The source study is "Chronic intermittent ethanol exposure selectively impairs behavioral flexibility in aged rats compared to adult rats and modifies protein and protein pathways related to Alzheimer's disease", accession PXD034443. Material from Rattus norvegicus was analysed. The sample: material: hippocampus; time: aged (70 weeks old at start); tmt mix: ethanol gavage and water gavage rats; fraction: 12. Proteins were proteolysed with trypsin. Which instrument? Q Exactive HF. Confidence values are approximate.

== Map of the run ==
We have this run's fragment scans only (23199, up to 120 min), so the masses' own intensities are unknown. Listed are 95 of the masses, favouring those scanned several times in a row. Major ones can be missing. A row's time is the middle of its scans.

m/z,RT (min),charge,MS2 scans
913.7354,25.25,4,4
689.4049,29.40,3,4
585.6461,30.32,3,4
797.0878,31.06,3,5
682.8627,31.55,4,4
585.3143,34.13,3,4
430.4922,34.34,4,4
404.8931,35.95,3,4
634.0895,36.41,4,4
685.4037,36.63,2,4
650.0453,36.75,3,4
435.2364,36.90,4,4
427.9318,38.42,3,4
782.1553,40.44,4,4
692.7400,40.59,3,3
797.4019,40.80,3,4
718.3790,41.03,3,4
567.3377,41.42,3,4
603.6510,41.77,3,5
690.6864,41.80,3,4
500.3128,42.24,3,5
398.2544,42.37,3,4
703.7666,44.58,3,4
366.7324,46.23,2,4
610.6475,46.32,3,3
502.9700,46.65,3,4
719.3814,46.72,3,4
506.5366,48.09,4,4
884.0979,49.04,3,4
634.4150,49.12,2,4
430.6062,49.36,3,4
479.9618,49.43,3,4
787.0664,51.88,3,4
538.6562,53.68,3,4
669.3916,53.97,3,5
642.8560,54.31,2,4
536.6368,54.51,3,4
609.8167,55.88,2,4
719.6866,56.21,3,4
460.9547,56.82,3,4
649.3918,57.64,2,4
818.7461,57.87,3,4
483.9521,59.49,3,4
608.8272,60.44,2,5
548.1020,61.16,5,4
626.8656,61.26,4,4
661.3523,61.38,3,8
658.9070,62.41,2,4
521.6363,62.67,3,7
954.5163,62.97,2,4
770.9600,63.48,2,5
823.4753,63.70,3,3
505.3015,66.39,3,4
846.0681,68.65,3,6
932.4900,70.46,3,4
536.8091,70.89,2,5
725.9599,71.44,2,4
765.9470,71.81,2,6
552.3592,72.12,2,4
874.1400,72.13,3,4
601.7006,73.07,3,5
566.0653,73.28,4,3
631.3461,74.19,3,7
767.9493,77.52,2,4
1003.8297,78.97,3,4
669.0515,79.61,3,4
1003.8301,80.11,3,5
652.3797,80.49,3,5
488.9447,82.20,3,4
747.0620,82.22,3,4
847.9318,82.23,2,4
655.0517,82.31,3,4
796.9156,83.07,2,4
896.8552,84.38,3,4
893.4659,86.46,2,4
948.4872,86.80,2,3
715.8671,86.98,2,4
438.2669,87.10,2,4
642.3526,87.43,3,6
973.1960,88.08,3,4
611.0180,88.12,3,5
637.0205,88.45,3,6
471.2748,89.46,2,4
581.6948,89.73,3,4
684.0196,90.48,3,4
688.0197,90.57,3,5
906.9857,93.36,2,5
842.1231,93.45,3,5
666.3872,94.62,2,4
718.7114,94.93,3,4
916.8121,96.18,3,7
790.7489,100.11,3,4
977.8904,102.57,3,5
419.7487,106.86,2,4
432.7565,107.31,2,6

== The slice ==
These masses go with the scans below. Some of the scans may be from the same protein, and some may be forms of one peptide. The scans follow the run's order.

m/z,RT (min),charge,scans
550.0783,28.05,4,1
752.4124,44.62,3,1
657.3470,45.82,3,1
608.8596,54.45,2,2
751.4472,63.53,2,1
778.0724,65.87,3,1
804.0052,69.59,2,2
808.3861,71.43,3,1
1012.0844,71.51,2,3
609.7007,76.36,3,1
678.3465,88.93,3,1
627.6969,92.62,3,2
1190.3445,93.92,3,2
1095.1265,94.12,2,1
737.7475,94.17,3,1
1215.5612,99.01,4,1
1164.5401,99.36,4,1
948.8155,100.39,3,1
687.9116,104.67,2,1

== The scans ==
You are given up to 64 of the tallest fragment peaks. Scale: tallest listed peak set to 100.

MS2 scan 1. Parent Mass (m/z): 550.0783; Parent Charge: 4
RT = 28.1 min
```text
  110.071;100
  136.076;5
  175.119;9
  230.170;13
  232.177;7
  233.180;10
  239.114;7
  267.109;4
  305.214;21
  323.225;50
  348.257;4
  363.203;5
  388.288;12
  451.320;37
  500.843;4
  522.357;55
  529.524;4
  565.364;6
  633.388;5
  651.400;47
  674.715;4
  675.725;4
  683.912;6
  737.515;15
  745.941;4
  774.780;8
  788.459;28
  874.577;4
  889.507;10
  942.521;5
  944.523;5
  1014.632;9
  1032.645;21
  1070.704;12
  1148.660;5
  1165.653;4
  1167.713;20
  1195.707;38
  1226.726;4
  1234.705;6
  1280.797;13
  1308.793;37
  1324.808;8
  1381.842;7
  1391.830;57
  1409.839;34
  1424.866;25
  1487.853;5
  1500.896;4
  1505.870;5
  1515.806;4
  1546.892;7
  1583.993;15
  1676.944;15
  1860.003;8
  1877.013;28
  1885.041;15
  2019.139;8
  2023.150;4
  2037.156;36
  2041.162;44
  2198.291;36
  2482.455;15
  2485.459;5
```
Matched peaks: [(451.320, "y1 +K(tmtpro)"), (522.357, "y2 +A"), (651.400, "y3 +E"), (788.459, "y4 +H"), (889.507, "y5 +T"), (1165.653, "y7 +YL"), (874.577, "b2 +(tmtpro)-HK(tmtpro)"), (1032.645, "b4 +GT"), (1195.707, "b5 +Y"), (1308.793, "b6 +L"), (1409.839, "b7 +T"), (1546.892, "b8 +H"), (633.388, "y3-18"), (1014.632, "b4-18"), (1391.830, "b7-18"), (1167.713, "a5"), (1280.797, "a6"), (1381.842, "a7"), (239.114, "int(TH)"), (267.109, "int(HE)"), (110.071, "imm H"), (136.076, "imm Y"), (305.214, "intact tag")]
Peptide: (tmtpro)-HK(tmtpro)GTYLTHEAK(tmtpro) (99%)
From: Cell adhesion molecule 3 (Cadm3, Q1WIM3)

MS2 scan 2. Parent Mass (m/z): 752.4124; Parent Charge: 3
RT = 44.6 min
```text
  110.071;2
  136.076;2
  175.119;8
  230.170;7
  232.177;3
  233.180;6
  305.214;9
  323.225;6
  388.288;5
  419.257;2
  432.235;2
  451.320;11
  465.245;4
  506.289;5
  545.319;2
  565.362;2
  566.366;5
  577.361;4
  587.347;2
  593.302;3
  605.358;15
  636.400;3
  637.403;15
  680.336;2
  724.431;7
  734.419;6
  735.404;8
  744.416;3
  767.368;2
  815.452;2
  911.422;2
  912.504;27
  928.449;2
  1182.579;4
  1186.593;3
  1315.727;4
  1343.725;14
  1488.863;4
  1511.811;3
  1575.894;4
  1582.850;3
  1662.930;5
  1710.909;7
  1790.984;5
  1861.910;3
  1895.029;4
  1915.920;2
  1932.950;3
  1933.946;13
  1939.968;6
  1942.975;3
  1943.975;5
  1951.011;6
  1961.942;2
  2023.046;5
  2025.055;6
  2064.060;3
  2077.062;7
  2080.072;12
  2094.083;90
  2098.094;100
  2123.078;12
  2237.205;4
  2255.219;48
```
Matched peaks: [(175.119, "y1 +R"), (432.235, "y3 +AW"), (545.319, "y4 +L"), (744.416, "y6 +AQ"), (815.452, "y7 +A"), (912.504, "y8 +P"), (1488.863, "y11 +GSK(tmtpro)"), (1575.894, "y12 +S"), (1662.930, "y13 +S"), (1790.984, "y14 +Q"), (465.245, "b1 +(tmtpro)-C(cam)"), (593.302, "b2 +Q"), (680.336, "b3 +S"), (767.368, "b4 +S"), (911.422, "b6 +GS"), (1343.725, "b7 +K(tmtpro)"), (1511.811, "b9 +PA"), (1582.850, "b10 +A"), (1710.909, "b11 +Q"), (1895.029, "b13 +LA"), (1315.727, "a7"), (2255.219, "precursor"), (305.214, "intact tag")]
Peptide: (tmtpro)-C(cam)QSSGSK(tmtpro)PAAQLAWR (99%)
From: Cell adhesion molecule 3 (Cadm3, Q1WIM3)

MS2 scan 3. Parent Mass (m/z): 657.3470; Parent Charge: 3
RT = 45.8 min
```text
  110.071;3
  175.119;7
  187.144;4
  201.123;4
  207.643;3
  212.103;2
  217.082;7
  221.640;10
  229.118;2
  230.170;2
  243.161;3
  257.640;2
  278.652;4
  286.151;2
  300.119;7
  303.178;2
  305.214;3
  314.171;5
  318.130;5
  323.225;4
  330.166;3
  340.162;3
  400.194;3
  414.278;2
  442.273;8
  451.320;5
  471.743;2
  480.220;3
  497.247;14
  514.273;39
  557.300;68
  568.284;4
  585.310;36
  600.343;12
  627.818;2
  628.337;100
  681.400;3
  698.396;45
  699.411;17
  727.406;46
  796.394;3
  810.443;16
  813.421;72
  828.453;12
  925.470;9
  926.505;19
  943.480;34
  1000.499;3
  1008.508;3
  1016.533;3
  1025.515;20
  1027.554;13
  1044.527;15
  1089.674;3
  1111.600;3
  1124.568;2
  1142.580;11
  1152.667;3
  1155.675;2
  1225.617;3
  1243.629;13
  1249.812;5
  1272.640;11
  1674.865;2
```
Matched peaks: [(175.119, "y1 +R"), (303.178, "y2 +Q"), (514.273, "y4 +PN"), (257.640, "y4(2+)"), (585.310, "y5 +A"), (698.396, "y6 +I"), (813.421, "y7 +D"), (926.505, "y8 +I"), (1027.554, "y9 +T"), (1142.580, "y10 +D"), (1243.629, "y11 +T"), (442.273, "b1 +(tmtpro)-H"), (221.640, "b1(2+)"), (557.300, "b2 +D"), (628.337, "b3 +A"), (727.406, "b4 +V"), (828.453, "b5 +T"), (943.480, "b6 +D"), (1044.527, "b7 +T"), (1272.640, "b9 +ID"), (286.151, "y2-17"), (400.194, "y3-17"), (497.247, "y4-17"), (568.284, "y5-17"), (796.394, "y7-17"), (1124.568, "y10-18"), (1225.617, "y11-18"), (810.443, "b5-18"), (925.470, "b6-18"), (627.818, "b9-18(2+)"), (414.278, "a1"), (600.343, "a3"), (699.411, "a4"), (1016.533, "a7"), (201.123, "int(VT)"), (212.103, "int(PN)"), (217.082, "int(TD)"), (229.118, "int(ID)"), (300.119, "int(TDT-18)"), (318.130, "int(TDT)"), (330.166, "int(DTI)"), (340.162, "int(PNQ)"), (110.071, "imm H"), (305.214, "intact tag")]
Peptide: (tmtpro)-HDAVTDTIDIAPNQR (99%)
From: Activin receptor type-1B (Acvr1b, P80202)

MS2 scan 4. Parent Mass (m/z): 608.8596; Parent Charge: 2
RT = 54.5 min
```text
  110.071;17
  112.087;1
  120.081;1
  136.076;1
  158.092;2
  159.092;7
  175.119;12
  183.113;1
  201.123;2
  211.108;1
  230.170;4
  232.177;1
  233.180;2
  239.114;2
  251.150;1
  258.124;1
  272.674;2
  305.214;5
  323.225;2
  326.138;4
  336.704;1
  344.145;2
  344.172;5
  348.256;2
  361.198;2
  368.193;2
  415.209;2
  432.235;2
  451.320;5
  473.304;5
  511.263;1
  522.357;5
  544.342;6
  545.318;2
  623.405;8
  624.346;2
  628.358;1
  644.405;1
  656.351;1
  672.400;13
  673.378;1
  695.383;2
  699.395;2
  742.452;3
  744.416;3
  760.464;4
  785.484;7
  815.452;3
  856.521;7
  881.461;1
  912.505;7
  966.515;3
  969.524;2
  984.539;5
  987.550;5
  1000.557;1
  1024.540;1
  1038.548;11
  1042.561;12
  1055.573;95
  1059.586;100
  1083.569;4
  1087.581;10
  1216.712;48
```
Compared with scan 2, this peptide measures about 1038.51 Da lighter. Recurring here: scan 2's y1, y3, y4, y6 and y7. Moved by the same mass: scan 2's b9 to 473.304 (b2 here), b10 to 544.342 (b3 here), b11 to 672.400 (b4 here), b13 to 856.521 (b6 here).
Matched peaks: [(175.119, "y1 +R"), (361.198, "y2 +W"), (432.235, "y3 +A"), (545.318, "y4 +L"), (673.378, "y5 +Q"), (744.416, "y6 +A"), (815.452, "y7 +A"), (473.304, "b2 +(tmtpro)-PA"), (544.342, "b3 +A"), (672.400, "b4 +Q"), (785.484, "b5 +L"), (856.521, "b6 +A"), (158.092, "y1-17"), (344.172, "y2-17"), (415.209, "y3-17"), (656.351, "y5-17"), (644.405, "a4"), (1216.712, "precursor"), (112.087, "imm R-17"), (159.092, "imm W"), (305.214, "intact tag")]
Peptide: (tmtpro)-PAAQLAWR (99%)
From: Cell adhesion molecule 3 (Cadm3, Q1WIM3)

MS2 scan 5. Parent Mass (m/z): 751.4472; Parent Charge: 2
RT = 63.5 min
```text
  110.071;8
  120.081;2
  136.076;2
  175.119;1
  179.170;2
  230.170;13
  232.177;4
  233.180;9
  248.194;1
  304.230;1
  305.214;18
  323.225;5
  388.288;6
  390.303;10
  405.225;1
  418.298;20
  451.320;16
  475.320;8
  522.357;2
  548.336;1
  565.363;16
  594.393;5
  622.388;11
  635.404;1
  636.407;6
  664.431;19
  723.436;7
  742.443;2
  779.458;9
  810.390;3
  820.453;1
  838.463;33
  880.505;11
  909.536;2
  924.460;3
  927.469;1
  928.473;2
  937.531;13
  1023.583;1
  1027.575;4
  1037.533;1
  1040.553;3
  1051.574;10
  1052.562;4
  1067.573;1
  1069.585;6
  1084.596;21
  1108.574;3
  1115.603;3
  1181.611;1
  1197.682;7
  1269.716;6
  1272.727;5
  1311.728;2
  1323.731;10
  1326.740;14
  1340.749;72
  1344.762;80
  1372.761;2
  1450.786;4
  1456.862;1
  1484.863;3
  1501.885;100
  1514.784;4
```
Matched peaks: [(451.320, "y1 +K(tmtpro)"), (565.363, "y2 +N"), (664.431, "y3 +V"), (779.458, "y4 +D"), (880.505, "y5 +T"), (1027.575, "y6 +F"), (1084.596, "y7 +G"), (418.298, "b1 +(tmtpro)-L"), (475.320, "b2 +G"), (622.388, "b3 +F"), (723.436, "b4 +T"), (838.463, "b5 +D"), (937.531, "b6 +V"), (1051.574, "b7 +N"), (548.336, "y2-17"), (1067.573, "y7-17"), (820.453, "b5-18"), (390.303, "a1"), (594.393, "a3"), (909.536, "a6"), (1023.583, "a7"), (742.443, "precursor-18(2+)"), (1501.885, "precursor"), (120.081, "imm F"), (305.214, "intact tag")]
Peptide: (tmtpro)-LGFTDVNK(tmtpro) (99%)
From: Transmembrane 9 superfamily member 4 (Tm9sf4, Q4KLL4)

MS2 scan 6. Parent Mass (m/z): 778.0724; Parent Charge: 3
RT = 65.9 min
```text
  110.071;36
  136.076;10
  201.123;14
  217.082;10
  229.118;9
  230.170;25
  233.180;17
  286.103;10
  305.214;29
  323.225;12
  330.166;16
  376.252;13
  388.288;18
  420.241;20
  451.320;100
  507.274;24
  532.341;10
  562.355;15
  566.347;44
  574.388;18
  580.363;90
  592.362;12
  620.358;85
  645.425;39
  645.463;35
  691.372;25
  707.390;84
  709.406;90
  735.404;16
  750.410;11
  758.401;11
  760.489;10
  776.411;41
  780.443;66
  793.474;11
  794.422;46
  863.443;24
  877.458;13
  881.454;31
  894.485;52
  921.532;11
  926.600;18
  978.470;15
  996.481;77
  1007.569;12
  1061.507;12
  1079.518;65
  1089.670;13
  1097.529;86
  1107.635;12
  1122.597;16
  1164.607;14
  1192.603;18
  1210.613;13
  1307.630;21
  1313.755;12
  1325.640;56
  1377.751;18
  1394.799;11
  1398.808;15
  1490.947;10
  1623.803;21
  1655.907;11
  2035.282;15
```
Matched peaks: [(451.320, "y1 +K(tmtpro)"), (580.363, "y2 +E"), (709.406, "y3 +E"), (780.443, "y4 +A"), (894.485, "y5 +N"), (1007.569, "y6 +L"), (1122.597, "y7 +D"), (420.241, "b1 +(tmtpro)-D"), (507.274, "b2 +S"), (620.358, "b3 +L"), (707.390, "b4 +S"), (794.422, "b5 +S"), (881.454, "b6 +S"), (996.481, "b7 +D"), (1097.529, "b8 +T"), (1210.613, "b9 +L"), (1325.640, "b10 +D"), (1623.803, "b13 +LNA"), (562.355, "y2-18"), (877.458, "y5-17"), (776.411, "b5-18"), (863.443, "b6-18"), (978.470, "b7-18"), (1079.518, "b8-18"), (1192.603, "b9-18"), (1307.630, "b10-18"), (592.362, "a3"), (201.123, "int(SL)"), (217.082, "int(DT)"), (229.118, "int(LD)"), (330.166, "int(DTL)"), (305.214, "intact tag")]
Peptide: (tmtpro)-DSLSSSDTLDLNAEEK(tmtpro) (99%)
From: F-actin monooxygenase (Mical3, A0A8I6A4K7)

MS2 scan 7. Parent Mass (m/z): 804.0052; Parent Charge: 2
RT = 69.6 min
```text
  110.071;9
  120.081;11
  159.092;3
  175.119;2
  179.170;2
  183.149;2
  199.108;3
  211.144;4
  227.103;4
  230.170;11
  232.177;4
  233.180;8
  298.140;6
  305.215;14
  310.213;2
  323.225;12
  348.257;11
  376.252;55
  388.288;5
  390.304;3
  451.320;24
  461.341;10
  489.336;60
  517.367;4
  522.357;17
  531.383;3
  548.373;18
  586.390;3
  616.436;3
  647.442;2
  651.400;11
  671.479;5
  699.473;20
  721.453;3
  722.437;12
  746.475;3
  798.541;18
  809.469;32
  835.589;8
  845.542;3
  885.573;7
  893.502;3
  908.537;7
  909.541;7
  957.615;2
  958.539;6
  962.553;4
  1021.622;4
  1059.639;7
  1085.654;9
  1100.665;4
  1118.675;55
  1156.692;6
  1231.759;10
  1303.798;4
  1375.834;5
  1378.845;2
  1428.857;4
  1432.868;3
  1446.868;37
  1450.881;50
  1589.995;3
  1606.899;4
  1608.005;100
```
Matched peaks: [(451.320, "y1 +K(tmtpro)"), (522.357, "y2 +A"), (651.400, "y3 +E"), (722.437, "y4 +A"), (809.469, "y5 +S"), (908.537, "y6 +V"), (1021.622, "y7 +L"), (1118.675, "y8 +P"), (1231.759, "y9 +L"), (376.252, "b1 +(tmtpro)-A"), (489.336, "b2 +L"), (586.390, "b3 +P"), (699.473, "b4 +L"), (798.541, "b5 +V"), (885.573, "b6 +S"), (1085.654, "b8 +AE"), (1156.692, "b9 +A"), (1100.665, "y8-18"), (348.257, "a1"), (461.341, "a2"), (671.479, "a4"), (183.149, "int(LP-28)"), (211.144, "int(LP)"), (310.213, "int(PLV)"), (305.215, "intact tag"), (909.541, "y6+i")]
Peptide: (tmtpro)-ALPLVSAEAK(tmtpro) (99%)
From: F-actin monooxygenase (Mical3, A0A8I6A4K7)

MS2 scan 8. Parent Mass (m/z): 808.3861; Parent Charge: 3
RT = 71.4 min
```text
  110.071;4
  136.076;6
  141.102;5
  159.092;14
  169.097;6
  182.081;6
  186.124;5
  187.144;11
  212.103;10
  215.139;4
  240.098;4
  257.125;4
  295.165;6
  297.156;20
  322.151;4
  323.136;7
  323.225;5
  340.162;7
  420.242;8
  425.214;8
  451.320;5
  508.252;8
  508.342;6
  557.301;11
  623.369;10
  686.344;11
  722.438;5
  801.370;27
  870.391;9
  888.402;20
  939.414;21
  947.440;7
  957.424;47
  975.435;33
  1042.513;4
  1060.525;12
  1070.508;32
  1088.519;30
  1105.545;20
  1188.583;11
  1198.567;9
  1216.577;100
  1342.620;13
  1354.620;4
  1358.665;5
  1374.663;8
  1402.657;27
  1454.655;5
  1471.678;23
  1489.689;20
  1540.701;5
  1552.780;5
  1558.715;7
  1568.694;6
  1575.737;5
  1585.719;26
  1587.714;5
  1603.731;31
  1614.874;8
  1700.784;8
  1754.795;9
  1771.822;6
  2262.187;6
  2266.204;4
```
Matched peaks: [(182.081, "y1 +Y"), (295.165, "y2 +L"), (420.242, "b1 +(tmtpro)-D"), (557.301, "b2 +H"), (686.344, "b3 +E"), (801.370, "b4 +D"), (888.402, "b5 +S"), (975.435, "b6 +S"), (1088.519, "b7 +L"), (1216.577, "b8 +Q"), (1402.657, "b9 +W"), (1489.689, "b10 +S"), (1603.731, "b11 +N"), (1700.784, "b12 +P"), (1771.822, "b13 +A"), (870.391, "b5-18"), (957.424, "b6-18"), (1070.508, "b7-18"), (1198.567, "b8-18"), (1471.678, "b10-18"), (1585.719, "b11-18"), (1754.795, "b13-17"), (947.440, "a6"), (1060.525, "a7"), (1188.583, "a8"), (1374.663, "a9"), (1575.737, "a11"), (141.102, "int(PA-28)"), (169.097, "int(PA)"), (187.144, "int(TL-28)"), (212.103, "int(NP)"), (215.139, "int(TL)"), (257.125, "int(QQ)"), (297.156, "int(PAQ)"), (425.214, "int(PAQQ)"), (110.071, "imm H"), (136.076, "imm Y"), (159.092, "imm W")]
Peptide: (tmtpro)-DHEDSSLQWSNPAQQTLY (99%)
From: Cell adhesion molecule 3 (Cadm3, Q1WIM3)

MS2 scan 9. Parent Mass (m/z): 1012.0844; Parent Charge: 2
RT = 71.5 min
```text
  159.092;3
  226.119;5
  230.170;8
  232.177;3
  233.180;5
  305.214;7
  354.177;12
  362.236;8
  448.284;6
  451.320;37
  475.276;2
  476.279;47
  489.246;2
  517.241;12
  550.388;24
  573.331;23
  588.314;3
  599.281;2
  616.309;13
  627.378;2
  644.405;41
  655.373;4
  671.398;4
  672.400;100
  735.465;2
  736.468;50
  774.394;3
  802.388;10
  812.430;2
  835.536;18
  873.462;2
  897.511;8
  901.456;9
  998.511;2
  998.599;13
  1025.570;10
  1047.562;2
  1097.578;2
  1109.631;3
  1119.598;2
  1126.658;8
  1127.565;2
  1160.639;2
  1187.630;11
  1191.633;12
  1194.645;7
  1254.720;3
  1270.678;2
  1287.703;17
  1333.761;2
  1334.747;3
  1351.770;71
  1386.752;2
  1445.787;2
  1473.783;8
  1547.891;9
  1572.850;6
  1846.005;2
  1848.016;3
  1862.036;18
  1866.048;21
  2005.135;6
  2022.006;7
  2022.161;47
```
Matched peaks: [(451.320, "y1 +K(tmtpro)"), (550.388, "y2 +V"), (736.468, "y3 +W"), (835.536, "y4 +V"), (998.599, "y5 +Y"), (1126.658, "y6 +Q"), (1254.720, "y7 +Q"), (1351.770, "y8 +P"), (1547.891, "y10 +PV"), (362.236, "b1 +(tmtpro)-G"), (476.279, "b2 +N"), (573.331, "b3 +P"), (672.400, "b4 +V"), (897.511, "b6 +PQ"), (1025.570, "b7 +Q"), (1287.703, "b9 +YV"), (1473.783, "b10 +W"), (1572.850, "b11 +V"), (1109.631, "y6-17"), (1334.747, "y8-17"), (655.373, "b4-17"), (1270.678, "b9-17"), (448.284, "a2"), (644.405, "a4"), (1445.787, "a10"), (226.119, "int(PQ)"), (354.177, "int(PQQ)"), (517.241, "int(PQQY)"), (616.309, "int(PQQYV)"), (802.388, "int(PQQYVW)"), (159.092, "imm W"), (305.214, "intact tag")]
Peptide: (tmtpro)-GNPVPQQYVWVK(tmtpro) (99%)
From: Cell adhesion molecule 3 (Cadm3, Q1WIM3)

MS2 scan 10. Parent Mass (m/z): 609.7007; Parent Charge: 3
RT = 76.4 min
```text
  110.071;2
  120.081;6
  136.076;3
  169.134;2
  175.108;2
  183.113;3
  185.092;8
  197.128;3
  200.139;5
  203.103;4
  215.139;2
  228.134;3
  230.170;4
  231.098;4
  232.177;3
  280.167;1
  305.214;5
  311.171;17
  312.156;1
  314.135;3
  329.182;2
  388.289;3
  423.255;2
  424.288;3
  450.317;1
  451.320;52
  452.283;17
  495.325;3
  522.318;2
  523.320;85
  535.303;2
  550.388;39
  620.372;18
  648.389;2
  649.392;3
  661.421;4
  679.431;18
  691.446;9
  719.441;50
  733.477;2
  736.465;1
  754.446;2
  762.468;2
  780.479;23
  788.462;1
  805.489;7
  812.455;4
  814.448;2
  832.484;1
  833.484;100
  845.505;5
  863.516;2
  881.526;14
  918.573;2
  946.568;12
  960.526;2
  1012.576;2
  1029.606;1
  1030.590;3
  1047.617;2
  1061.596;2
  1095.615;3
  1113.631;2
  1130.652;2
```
Matched peaks: [(451.320, "y1 +K(tmtpro)"), (550.388, "y2 +V"), (679.431, "y3 +E"), (780.479, "y4 +T"), (881.526, "y5 +T"), (452.283, "b1 +(tmtpro)-F"), (523.320, "b2 +A"), (620.372, "b3 +P"), (719.441, "b4 +V"), (833.484, "b5 +N"), (946.568, "b6 +I"), (1047.617, "b7 +T"), (661.421, "y3-18"), (762.468, "y4-18"), (863.516, "y5-18"), (1029.606, "b7-18"), (1030.590, "b7-17"), (1130.652, "b8-18"), (424.288, "a1"), (495.325, "a2"), (691.446, "a4"), (805.489, "a5"), (918.573, "a6"), (169.134, "int(PV-28)"), (175.108, "int(TT-28)"), (185.092, "int(TT-18)"), (197.128, "int(PV)"), (200.139, "int(NI-28)"), (203.103, "int(TT)"), (215.139, "int(IT)"), (228.134, "int(NI)"), (231.098, "int(TE)"), (311.171, "int(PVN)"), (329.182, "int(NIT)"), (120.081, "imm F"), (305.214, "intact tag")]
Peptide: (tmtpro)-FAPVNITTEVK(tmtpro) (99%)
From: Elongation factor 1-alpha 2 (Eef1a2, P62632)

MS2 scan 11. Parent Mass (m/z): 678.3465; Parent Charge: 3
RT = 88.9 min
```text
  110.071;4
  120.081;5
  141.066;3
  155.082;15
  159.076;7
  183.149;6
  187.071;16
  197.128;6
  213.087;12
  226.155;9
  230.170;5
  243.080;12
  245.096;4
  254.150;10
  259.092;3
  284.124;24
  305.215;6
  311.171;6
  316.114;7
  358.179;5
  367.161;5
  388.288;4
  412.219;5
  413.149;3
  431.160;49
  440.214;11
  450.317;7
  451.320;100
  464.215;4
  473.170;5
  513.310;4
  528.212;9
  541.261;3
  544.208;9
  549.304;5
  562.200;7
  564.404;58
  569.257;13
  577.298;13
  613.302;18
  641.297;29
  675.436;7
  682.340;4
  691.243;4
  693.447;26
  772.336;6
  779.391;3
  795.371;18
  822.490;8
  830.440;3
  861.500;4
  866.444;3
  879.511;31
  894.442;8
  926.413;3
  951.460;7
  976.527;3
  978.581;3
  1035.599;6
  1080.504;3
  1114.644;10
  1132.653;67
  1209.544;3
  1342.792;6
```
Matched peaks: [(451.320, "y1 +K(tmtpro)"), (564.404, "y2 +L"), (693.447, "y3 +E"), (822.490, "y4 +E"), (879.511, "y5 +G"), (978.581, "y6 +V"), (1035.599, "y7 +G"), (1132.653, "y8 +P"), (1342.792, "y10 +PL"), (473.170, "b4"), (544.208, "b5 +A"), (691.243, "b6 +M(ox)"), (675.436, "y3-18"), (861.500, "y5-18"), (1114.644, "y8-18"), (243.080, "b2-18"), (155.082, "int(PG)"), (159.076, "int(DA-28)"), (187.071, "int(DA)"), (213.087, "int(PD)"), (245.096, "int(M(ox)P)"), (254.150, "int(PGV)"), (259.092, "int(EE)"), (284.124, "int(PDA)"), (311.171, "int(PGVG)"), (316.114, "int(GEE)"), (358.179, "int(M(ox)PL)"), (431.160, "int(PDAM(ox))"), (440.214, "int(PGVGE)"), (528.212, "int(PDAM(ox)P)"), (569.257, "int(PGVGEE)"), (641.297, "int(PDAM(ox)PL)"), (305.215, "intact tag")]
Peptide: (ac)-SMPDAM(ox)PLPGVGEELK(tmtpro) (99%)
From: Adenosylhomocysteinase-like 1 (Ahcyl1, A0A8L2UQN5)

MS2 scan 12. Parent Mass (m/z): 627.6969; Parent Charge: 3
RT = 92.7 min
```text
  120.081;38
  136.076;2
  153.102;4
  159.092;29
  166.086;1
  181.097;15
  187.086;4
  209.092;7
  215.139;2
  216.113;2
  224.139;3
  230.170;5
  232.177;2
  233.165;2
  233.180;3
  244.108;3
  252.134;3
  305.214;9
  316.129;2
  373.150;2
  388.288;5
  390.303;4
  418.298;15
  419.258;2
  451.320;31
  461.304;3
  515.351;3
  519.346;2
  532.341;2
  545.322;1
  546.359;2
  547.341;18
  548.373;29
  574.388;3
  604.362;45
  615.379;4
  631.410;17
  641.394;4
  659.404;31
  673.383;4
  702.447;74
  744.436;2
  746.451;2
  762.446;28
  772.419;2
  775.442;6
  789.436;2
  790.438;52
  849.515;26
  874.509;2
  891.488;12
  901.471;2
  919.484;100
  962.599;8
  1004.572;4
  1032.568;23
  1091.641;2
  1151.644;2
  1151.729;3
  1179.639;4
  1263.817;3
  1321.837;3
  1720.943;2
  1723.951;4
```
Matched peaks: none made
Peptide: no peptide assigned

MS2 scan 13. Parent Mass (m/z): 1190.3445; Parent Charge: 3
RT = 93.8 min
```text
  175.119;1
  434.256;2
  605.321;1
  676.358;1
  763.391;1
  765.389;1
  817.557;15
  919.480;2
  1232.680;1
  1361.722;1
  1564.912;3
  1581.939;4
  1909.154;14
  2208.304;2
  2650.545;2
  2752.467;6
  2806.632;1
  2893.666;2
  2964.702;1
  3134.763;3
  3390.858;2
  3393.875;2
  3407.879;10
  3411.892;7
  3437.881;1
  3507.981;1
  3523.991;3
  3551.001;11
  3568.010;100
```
Matched peaks: [(175.119, "y1 +R"), (817.557, "y4 +K(tmtpro)PL"), (1581.939, "y11"), (1909.154, "y14 +TIL"), (2208.304, "y17 +ALD"), (2650.545, "y21"), (2806.632, "y23 +GV"), (2893.666, "y24 +S"), (2964.702, "y25 +A"), (434.256, "b1 +(tmtpro)-E"), (605.321, "b3 +GN"), (676.358, "b4 +A"), (763.391, "b5 +S"), (919.480, "b7 +GV"), (1232.680, "b10 +SLL"), (1361.722, "b11 +E"), (2752.467, "b24"), (1564.912, "y11-17")]
Peptide: (tmtpro)-EGNASGVSLLEALDTILPPTRPTDK(tmtpro)PLR (90%)
From: Elongation factor 1-alpha 2 (Eef1a2, P62632)

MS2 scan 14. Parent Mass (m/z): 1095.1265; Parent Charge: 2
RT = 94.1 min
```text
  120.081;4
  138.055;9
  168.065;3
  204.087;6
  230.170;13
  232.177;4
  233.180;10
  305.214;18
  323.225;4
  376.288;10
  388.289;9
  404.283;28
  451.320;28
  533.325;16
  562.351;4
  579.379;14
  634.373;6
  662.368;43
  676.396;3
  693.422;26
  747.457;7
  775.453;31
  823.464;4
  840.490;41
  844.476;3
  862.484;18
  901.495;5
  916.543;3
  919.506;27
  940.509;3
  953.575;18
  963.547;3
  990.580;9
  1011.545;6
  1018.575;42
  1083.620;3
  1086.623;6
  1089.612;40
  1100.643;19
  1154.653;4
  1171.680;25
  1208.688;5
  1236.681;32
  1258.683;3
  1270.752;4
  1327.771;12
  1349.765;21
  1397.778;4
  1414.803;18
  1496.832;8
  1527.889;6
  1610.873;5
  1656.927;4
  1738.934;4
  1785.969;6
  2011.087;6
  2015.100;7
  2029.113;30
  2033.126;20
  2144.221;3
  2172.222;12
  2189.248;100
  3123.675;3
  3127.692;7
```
Matched peaks: [(451.320, "y1 +K(tmtpro)"), (579.379, "y2 +Q"), (693.422, "y3 +N"), (840.490, "y4 +F"), (953.575, "y5 +I"), (1100.643, "y6 +F"), (1171.680, "y7 +A"), (1270.752, "y8 +V"), (1327.771, "y9 +G"), (1414.803, "y10 +S"), (1527.889, "y11 +I"), (1656.927, "y12 +E"), (1785.969, "y13 +E"), (404.283, "b1 +(tmtpro)-V"), (533.325, "b2 +E"), (662.368, "b3 +E"), (775.453, "b4 +I"), (862.484, "b5 +S"), (919.506, "b6 +G"), (1018.575, "b7 +V"), (1089.612, "b8 +A"), (1236.681, "b9 +F"), (1349.765, "b10 +I"), (1496.832, "b11 +F"), (1610.873, "b12 +N"), (1738.934, "b13 +Q"), (562.351, "y2-17"), (676.396, "y3-17"), (823.464, "y4-17"), (1083.620, "y6-17"), (1154.653, "y7-17"), (1397.778, "y10-17"), (844.476, "b5-18"), (901.495, "b6-18"), (376.288, "a1"), (634.373, "a3"), (747.457, "a4"), (990.580, "a7"), (1208.688, "a9"), (1086.623, "precursor-17(2+)"), (2189.248, "precursor"), (120.081, "imm F"), (305.214, "intact tag")]
Peptide: (tmtpro)-VEEISGVAFIFNQK(tmtpro) (99%)
From: F-actin monooxygenase (Mical3, A0A8I6A4K7)

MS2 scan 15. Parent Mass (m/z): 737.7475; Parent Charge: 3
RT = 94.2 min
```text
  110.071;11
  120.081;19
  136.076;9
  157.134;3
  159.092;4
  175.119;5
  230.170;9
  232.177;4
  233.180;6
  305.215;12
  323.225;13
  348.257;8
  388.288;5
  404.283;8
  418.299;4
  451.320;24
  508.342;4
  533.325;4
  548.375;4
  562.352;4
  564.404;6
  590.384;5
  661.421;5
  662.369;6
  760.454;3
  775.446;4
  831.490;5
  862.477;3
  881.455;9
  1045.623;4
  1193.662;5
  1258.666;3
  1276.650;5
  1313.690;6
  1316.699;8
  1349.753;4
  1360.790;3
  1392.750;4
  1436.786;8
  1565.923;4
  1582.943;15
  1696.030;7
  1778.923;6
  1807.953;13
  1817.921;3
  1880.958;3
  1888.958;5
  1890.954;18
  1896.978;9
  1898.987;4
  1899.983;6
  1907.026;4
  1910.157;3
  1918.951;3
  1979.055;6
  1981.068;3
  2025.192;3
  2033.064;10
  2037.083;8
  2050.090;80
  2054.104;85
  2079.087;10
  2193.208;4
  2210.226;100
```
Matched peaks: none made
Peptide: unknown

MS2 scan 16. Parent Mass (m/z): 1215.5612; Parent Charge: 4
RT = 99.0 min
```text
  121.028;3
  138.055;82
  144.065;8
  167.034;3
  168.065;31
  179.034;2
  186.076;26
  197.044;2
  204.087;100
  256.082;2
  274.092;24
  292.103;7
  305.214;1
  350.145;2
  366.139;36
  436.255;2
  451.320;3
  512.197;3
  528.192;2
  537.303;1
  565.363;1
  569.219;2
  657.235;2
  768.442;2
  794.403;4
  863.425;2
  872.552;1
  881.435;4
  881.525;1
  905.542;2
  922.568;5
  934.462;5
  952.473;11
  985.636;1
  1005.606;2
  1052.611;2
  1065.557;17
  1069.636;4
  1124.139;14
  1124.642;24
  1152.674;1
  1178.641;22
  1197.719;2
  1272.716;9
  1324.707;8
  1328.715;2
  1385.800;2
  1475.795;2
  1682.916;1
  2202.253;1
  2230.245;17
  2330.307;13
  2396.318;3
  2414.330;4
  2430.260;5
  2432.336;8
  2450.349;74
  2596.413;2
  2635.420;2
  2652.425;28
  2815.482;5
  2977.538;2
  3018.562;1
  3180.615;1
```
Matched peaks: [(451.320, "y1 +K(tmtpro)"), (565.363, "y2 +N"), (922.568, "y5 +PFL"), (1069.636, "y6 +F"), (436.255, "b1 +(tmtpro)-M"), (537.303, "b2 +T"), (794.403, "b4 +QE"), (881.435, "b5 +S"), (952.473, "b6 +A"), (1065.557, "b7 +L"), (1178.641, "b8 +I"), (1682.916, "b12"), (905.542, "y5-17"), (1052.611, "y6-17"), (863.425, "b5-18"), (934.462, "b6-18"), (138.055, "ox HexNAc fragment"), (144.065, "ox HexNAc fragment"), (168.065, "ox HexNAc-2H2O"), (186.076, "ox HexNAc-H2O"), (204.087, "ox HexNAc"), (274.092, "ox NeuAc-H2O"), (292.103, "ox NeuAc"), (366.139, "ox HexHexNAc"), (512.197, "ox HexHexNAcFuc"), (528.192, "ox Hex2HexNAc"), (657.235, "ox HexHexNAcNeuAc"), (1124.139, "Y0(2+)"), (2450.349, "Y1"), (2596.413, "Y1+Fuc"), (2815.482, "Y3"), (2977.538, "Y4"), (305.214, "intact tag"), (1124.642, "Y0(2+)+i")]
Peptide: (tmtpro)-MTQESALIFPFLNK(tmtpro) with an N-glycan of about 2612 Da, composition not settled (90%)
From: Cell adhesion molecule 3 (Cadm3, Q1WIM3)

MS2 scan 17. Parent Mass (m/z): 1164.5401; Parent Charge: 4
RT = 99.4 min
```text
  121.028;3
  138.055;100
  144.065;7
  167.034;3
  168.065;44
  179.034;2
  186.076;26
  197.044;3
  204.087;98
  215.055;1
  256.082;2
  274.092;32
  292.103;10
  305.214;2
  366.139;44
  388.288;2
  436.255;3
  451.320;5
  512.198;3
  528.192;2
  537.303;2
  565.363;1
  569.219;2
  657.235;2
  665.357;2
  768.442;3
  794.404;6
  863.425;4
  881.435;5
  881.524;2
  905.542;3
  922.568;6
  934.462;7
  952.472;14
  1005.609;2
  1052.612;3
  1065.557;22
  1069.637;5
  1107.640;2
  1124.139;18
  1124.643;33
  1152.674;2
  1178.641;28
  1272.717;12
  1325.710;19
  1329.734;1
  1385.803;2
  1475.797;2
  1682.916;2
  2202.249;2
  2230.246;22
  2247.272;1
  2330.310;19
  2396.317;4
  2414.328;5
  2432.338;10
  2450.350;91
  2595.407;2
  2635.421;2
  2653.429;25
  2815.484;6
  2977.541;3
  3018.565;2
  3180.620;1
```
Matched peaks: [(451.320, "y1 +K(tmtpro)"), (565.363, "y2 +N"), (922.568, "y5 +PFL"), (1069.637, "y6 +F"), (436.255, "b1 +(tmtpro)-M"), (537.303, "b2 +T"), (665.357, "b3 +Q"), (794.404, "b4 +E"), (881.435, "b5 +S"), (952.472, "b6 +A"), (1065.557, "b7 +L"), (1178.641, "b8 +I"), (1325.710, "b9 +F"), (1682.916, "b12 +PFL"), (905.542, "y5-17"), (1052.612, "y6-17"), (863.425, "b5-18"), (934.462, "b6-18"), (138.055, "ox HexNAc fragment"), (144.065, "ox HexNAc fragment"), (168.065, "ox HexNAc-2H2O"), (186.076, "ox HexNAc-H2O"), (204.087, "ox HexNAc"), (274.092, "ox NeuAc-H2O"), (292.103, "ox NeuAc"), (366.139, "ox HexHexNAc"), (528.192, "ox Hex2HexNAc"), (657.235, "ox HexHexNAcNeuAc"), (1124.139, "Y0(2+)"), (2247.272, "Y0"), (2450.350, "Y1"), (2653.429, "Y2"), (2815.484, "Y3"), (2977.541, "Y4"), (305.214, "intact tag"), (1124.643, "Y0(2+)+i")]
Peptide: (tmtpro)-MTQESALIFPFLNK(tmtpro), glycosylated (about 2408 Da of glycan, composition uncertain) (90%)
From: Cell adhesion molecule 3 (Cadm3, Q1WIM3)

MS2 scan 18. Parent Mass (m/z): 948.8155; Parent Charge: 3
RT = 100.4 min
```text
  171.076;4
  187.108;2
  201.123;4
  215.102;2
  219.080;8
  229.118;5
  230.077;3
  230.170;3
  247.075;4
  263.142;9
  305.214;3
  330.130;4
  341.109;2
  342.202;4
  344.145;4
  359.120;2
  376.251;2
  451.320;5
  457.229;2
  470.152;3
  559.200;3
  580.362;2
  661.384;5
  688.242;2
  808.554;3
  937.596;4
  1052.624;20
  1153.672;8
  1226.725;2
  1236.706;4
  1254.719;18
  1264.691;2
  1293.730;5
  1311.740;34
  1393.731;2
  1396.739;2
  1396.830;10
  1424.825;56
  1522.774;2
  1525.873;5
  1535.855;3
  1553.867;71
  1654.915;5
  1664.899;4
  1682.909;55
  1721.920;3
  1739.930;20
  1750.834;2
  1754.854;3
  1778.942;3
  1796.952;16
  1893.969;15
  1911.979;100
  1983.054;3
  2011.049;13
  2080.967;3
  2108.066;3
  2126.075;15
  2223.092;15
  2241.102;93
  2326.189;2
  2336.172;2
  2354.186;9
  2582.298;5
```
Matched peaks: [(263.142, "y2 +MI"), (376.251, "b1 +(tmtpro)-A"), (808.554, "b2 +K(tmtpro)"), (937.596, "b3 +E"), (1052.624, "b4 +D"), (1153.672, "b5 +T"), (1254.719, "b6 +T"), (1311.740, "b7 +G"), (1424.825, "b8 +L"), (1553.867, "b9 +E"), (1682.909, "b10 +E"), (1739.930, "b11 +G"), (1796.952, "b12 +G"), (1911.979, "b13 +D"), (2011.049, "b14 +V"), (2126.075, "b15 +D"), (2241.102, "b16 +D"), (2354.186, "b17 +L"), (2582.298, "b19 +LD"), (1236.706, "b6-18"), (1293.730, "b7-18"), (1535.855, "b9-18"), (1664.899, "b10-18"), (1721.920, "b11-18"), (1778.942, "b12-18"), (1893.969, "b13-18"), (2108.066, "b15-18"), (2223.092, "b16-18"), (2336.172, "b17-18"), (1226.725, "a6"), (1396.830, "a8"), (1525.873, "a9"), (1654.915, "a10"), (1983.054, "a14"), (2326.189, "a17"), (187.108, "int(DV-28)"), (201.123, "int(DL-28)"), (215.102, "int(DV)"), (219.080, "int(DM-28)"), (229.118, "int(DL)"), (230.077, "int(GGD)"), (247.075, "int(DM)"), (330.130, "int(DVD)"), (342.202, "int(DLL)"), (344.145, "int(DDL)"), (359.120, "int(EGGD)"), (457.229, "int(DDLL)"), (305.214, "intact tag")]
Peptide: (tmtpro)-AK(tmtpro)EDTTGLEEGGDVDDLLDMI (99%)
From: X-ray repair cross complementing 5 (Xrcc5, A0ABK0LB79)

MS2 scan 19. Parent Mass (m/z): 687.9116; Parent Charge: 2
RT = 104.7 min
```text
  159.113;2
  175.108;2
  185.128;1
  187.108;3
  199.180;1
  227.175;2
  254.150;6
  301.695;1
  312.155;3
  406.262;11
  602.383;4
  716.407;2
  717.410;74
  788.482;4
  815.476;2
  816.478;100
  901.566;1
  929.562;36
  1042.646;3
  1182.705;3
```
Matched peaks: [(175.108, "y2 +VG"), (406.262, "b1 +(tmtpro)-T"), (602.383, "b3 +PV"), (717.410, "b4 +D"), (816.478, "b5 +V"), (929.562, "b6 +I"), (1042.646, "b7 +L"), (1182.705, "b9-18"), (788.482, "a5"), (901.566, "a6"), (159.113, "int(SV-28)"), (185.128, "int(LA)"), (187.108, "int(SV)"), (199.180, "int(IL-28)"), (227.175, "int(IL)"), (312.155, "int(PVD)")]
Peptide: (tmtpro)-TPVDVILASVG (99%)
From: Coatomer subunit gamma (Copg2, A0ABK0L4I3)

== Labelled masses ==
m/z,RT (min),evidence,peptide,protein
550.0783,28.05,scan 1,(tmtpro)-HK(tmtpro)GTYLTHEAK(tmtpro),Cadm3
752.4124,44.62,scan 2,(tmtpro)-C(cam)QSSGSK(tmtpro)PAAQLAWR,Cadm3
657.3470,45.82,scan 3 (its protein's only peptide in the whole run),(tmtpro)-HDAVTDTIDIAPNQR,Acvr1b (rests on one peptide)
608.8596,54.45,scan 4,(tmtpro)-PAAQLAWR,Cadm3
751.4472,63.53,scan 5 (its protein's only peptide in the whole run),(tmtpro)-LGFTDVNK(tmtpro),Tm9sf4 (rests on one peptide)
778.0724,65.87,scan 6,(tmtpro)-DSLSSSDTLDLNAEEK(tmtpro),Mical3
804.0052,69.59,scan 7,(tmtpro)-ALPLVSAEAK(tmtpro),Mical3
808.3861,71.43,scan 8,(tmtpro)-DHEDSSLQWSNPAQQTLY,Cadm3
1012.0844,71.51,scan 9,(tmtpro)-GNPVPQQYVWVK(tmtpro),Cadm3
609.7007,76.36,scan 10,(tmtpro)-FAPVNITTEVK(tmtpro),Eef1a2
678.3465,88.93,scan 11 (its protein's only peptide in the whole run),(ac)-SMPDAM(ox)PLPGVGEELK(tmtpro),Ahcyl1 (rests on one peptide)
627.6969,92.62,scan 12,no label,-
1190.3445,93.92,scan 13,(tmtpro)-EGNASGVSLLEALDTILPPTRPTDK(tmtpro)PLR,Eef1a2
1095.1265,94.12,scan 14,(tmtpro)-VEEISGVAFIFNQK(tmtpro),Mical3
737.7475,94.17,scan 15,no label,-
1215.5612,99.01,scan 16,"(tmtpro)-MTQESALIFPFLNK(tmtpro), glycosylated (about 2612 Da of glycan, composition uncertain)",Cadm3
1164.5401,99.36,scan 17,(tmtpro)-MTQESALIFPFLNK(tmtpro) carrying about 2408 Da of N-glycan of unsettled composition,Cadm3
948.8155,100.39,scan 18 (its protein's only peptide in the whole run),(tmtpro)-AK(tmtpro)EDTTGLEEGGDVDDLLDMI,Xrcc5 (rests on one peptide)
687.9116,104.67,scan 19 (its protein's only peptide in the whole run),(tmtpro)-TPVDVILASVG,Copg2 (rests on one peptide)

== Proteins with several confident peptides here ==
- Scans 1, 2, 4, 8, 9, 16 and 17: 6 peptides of Cell adhesion molecule 3 (Cadm3, Q1WIM3). These scans cover residues 52-69, 150-164, 256-267, 276-289 and 356-366 of its 396 residues.
- Scans 6, 7 and 14: 3 peptides of F-actin monooxygenase (Mical3, A0A8I6A4K7). These scans cover residues 260-273, 625-640 and 1783-1792 of its 2200 residues.
- Scans 10 and 13: 2 peptides of Elongation factor 1-alpha 2 (Eef1a2, P62632). These scans cover residues 220-247 and 280-290 of its 463 residues.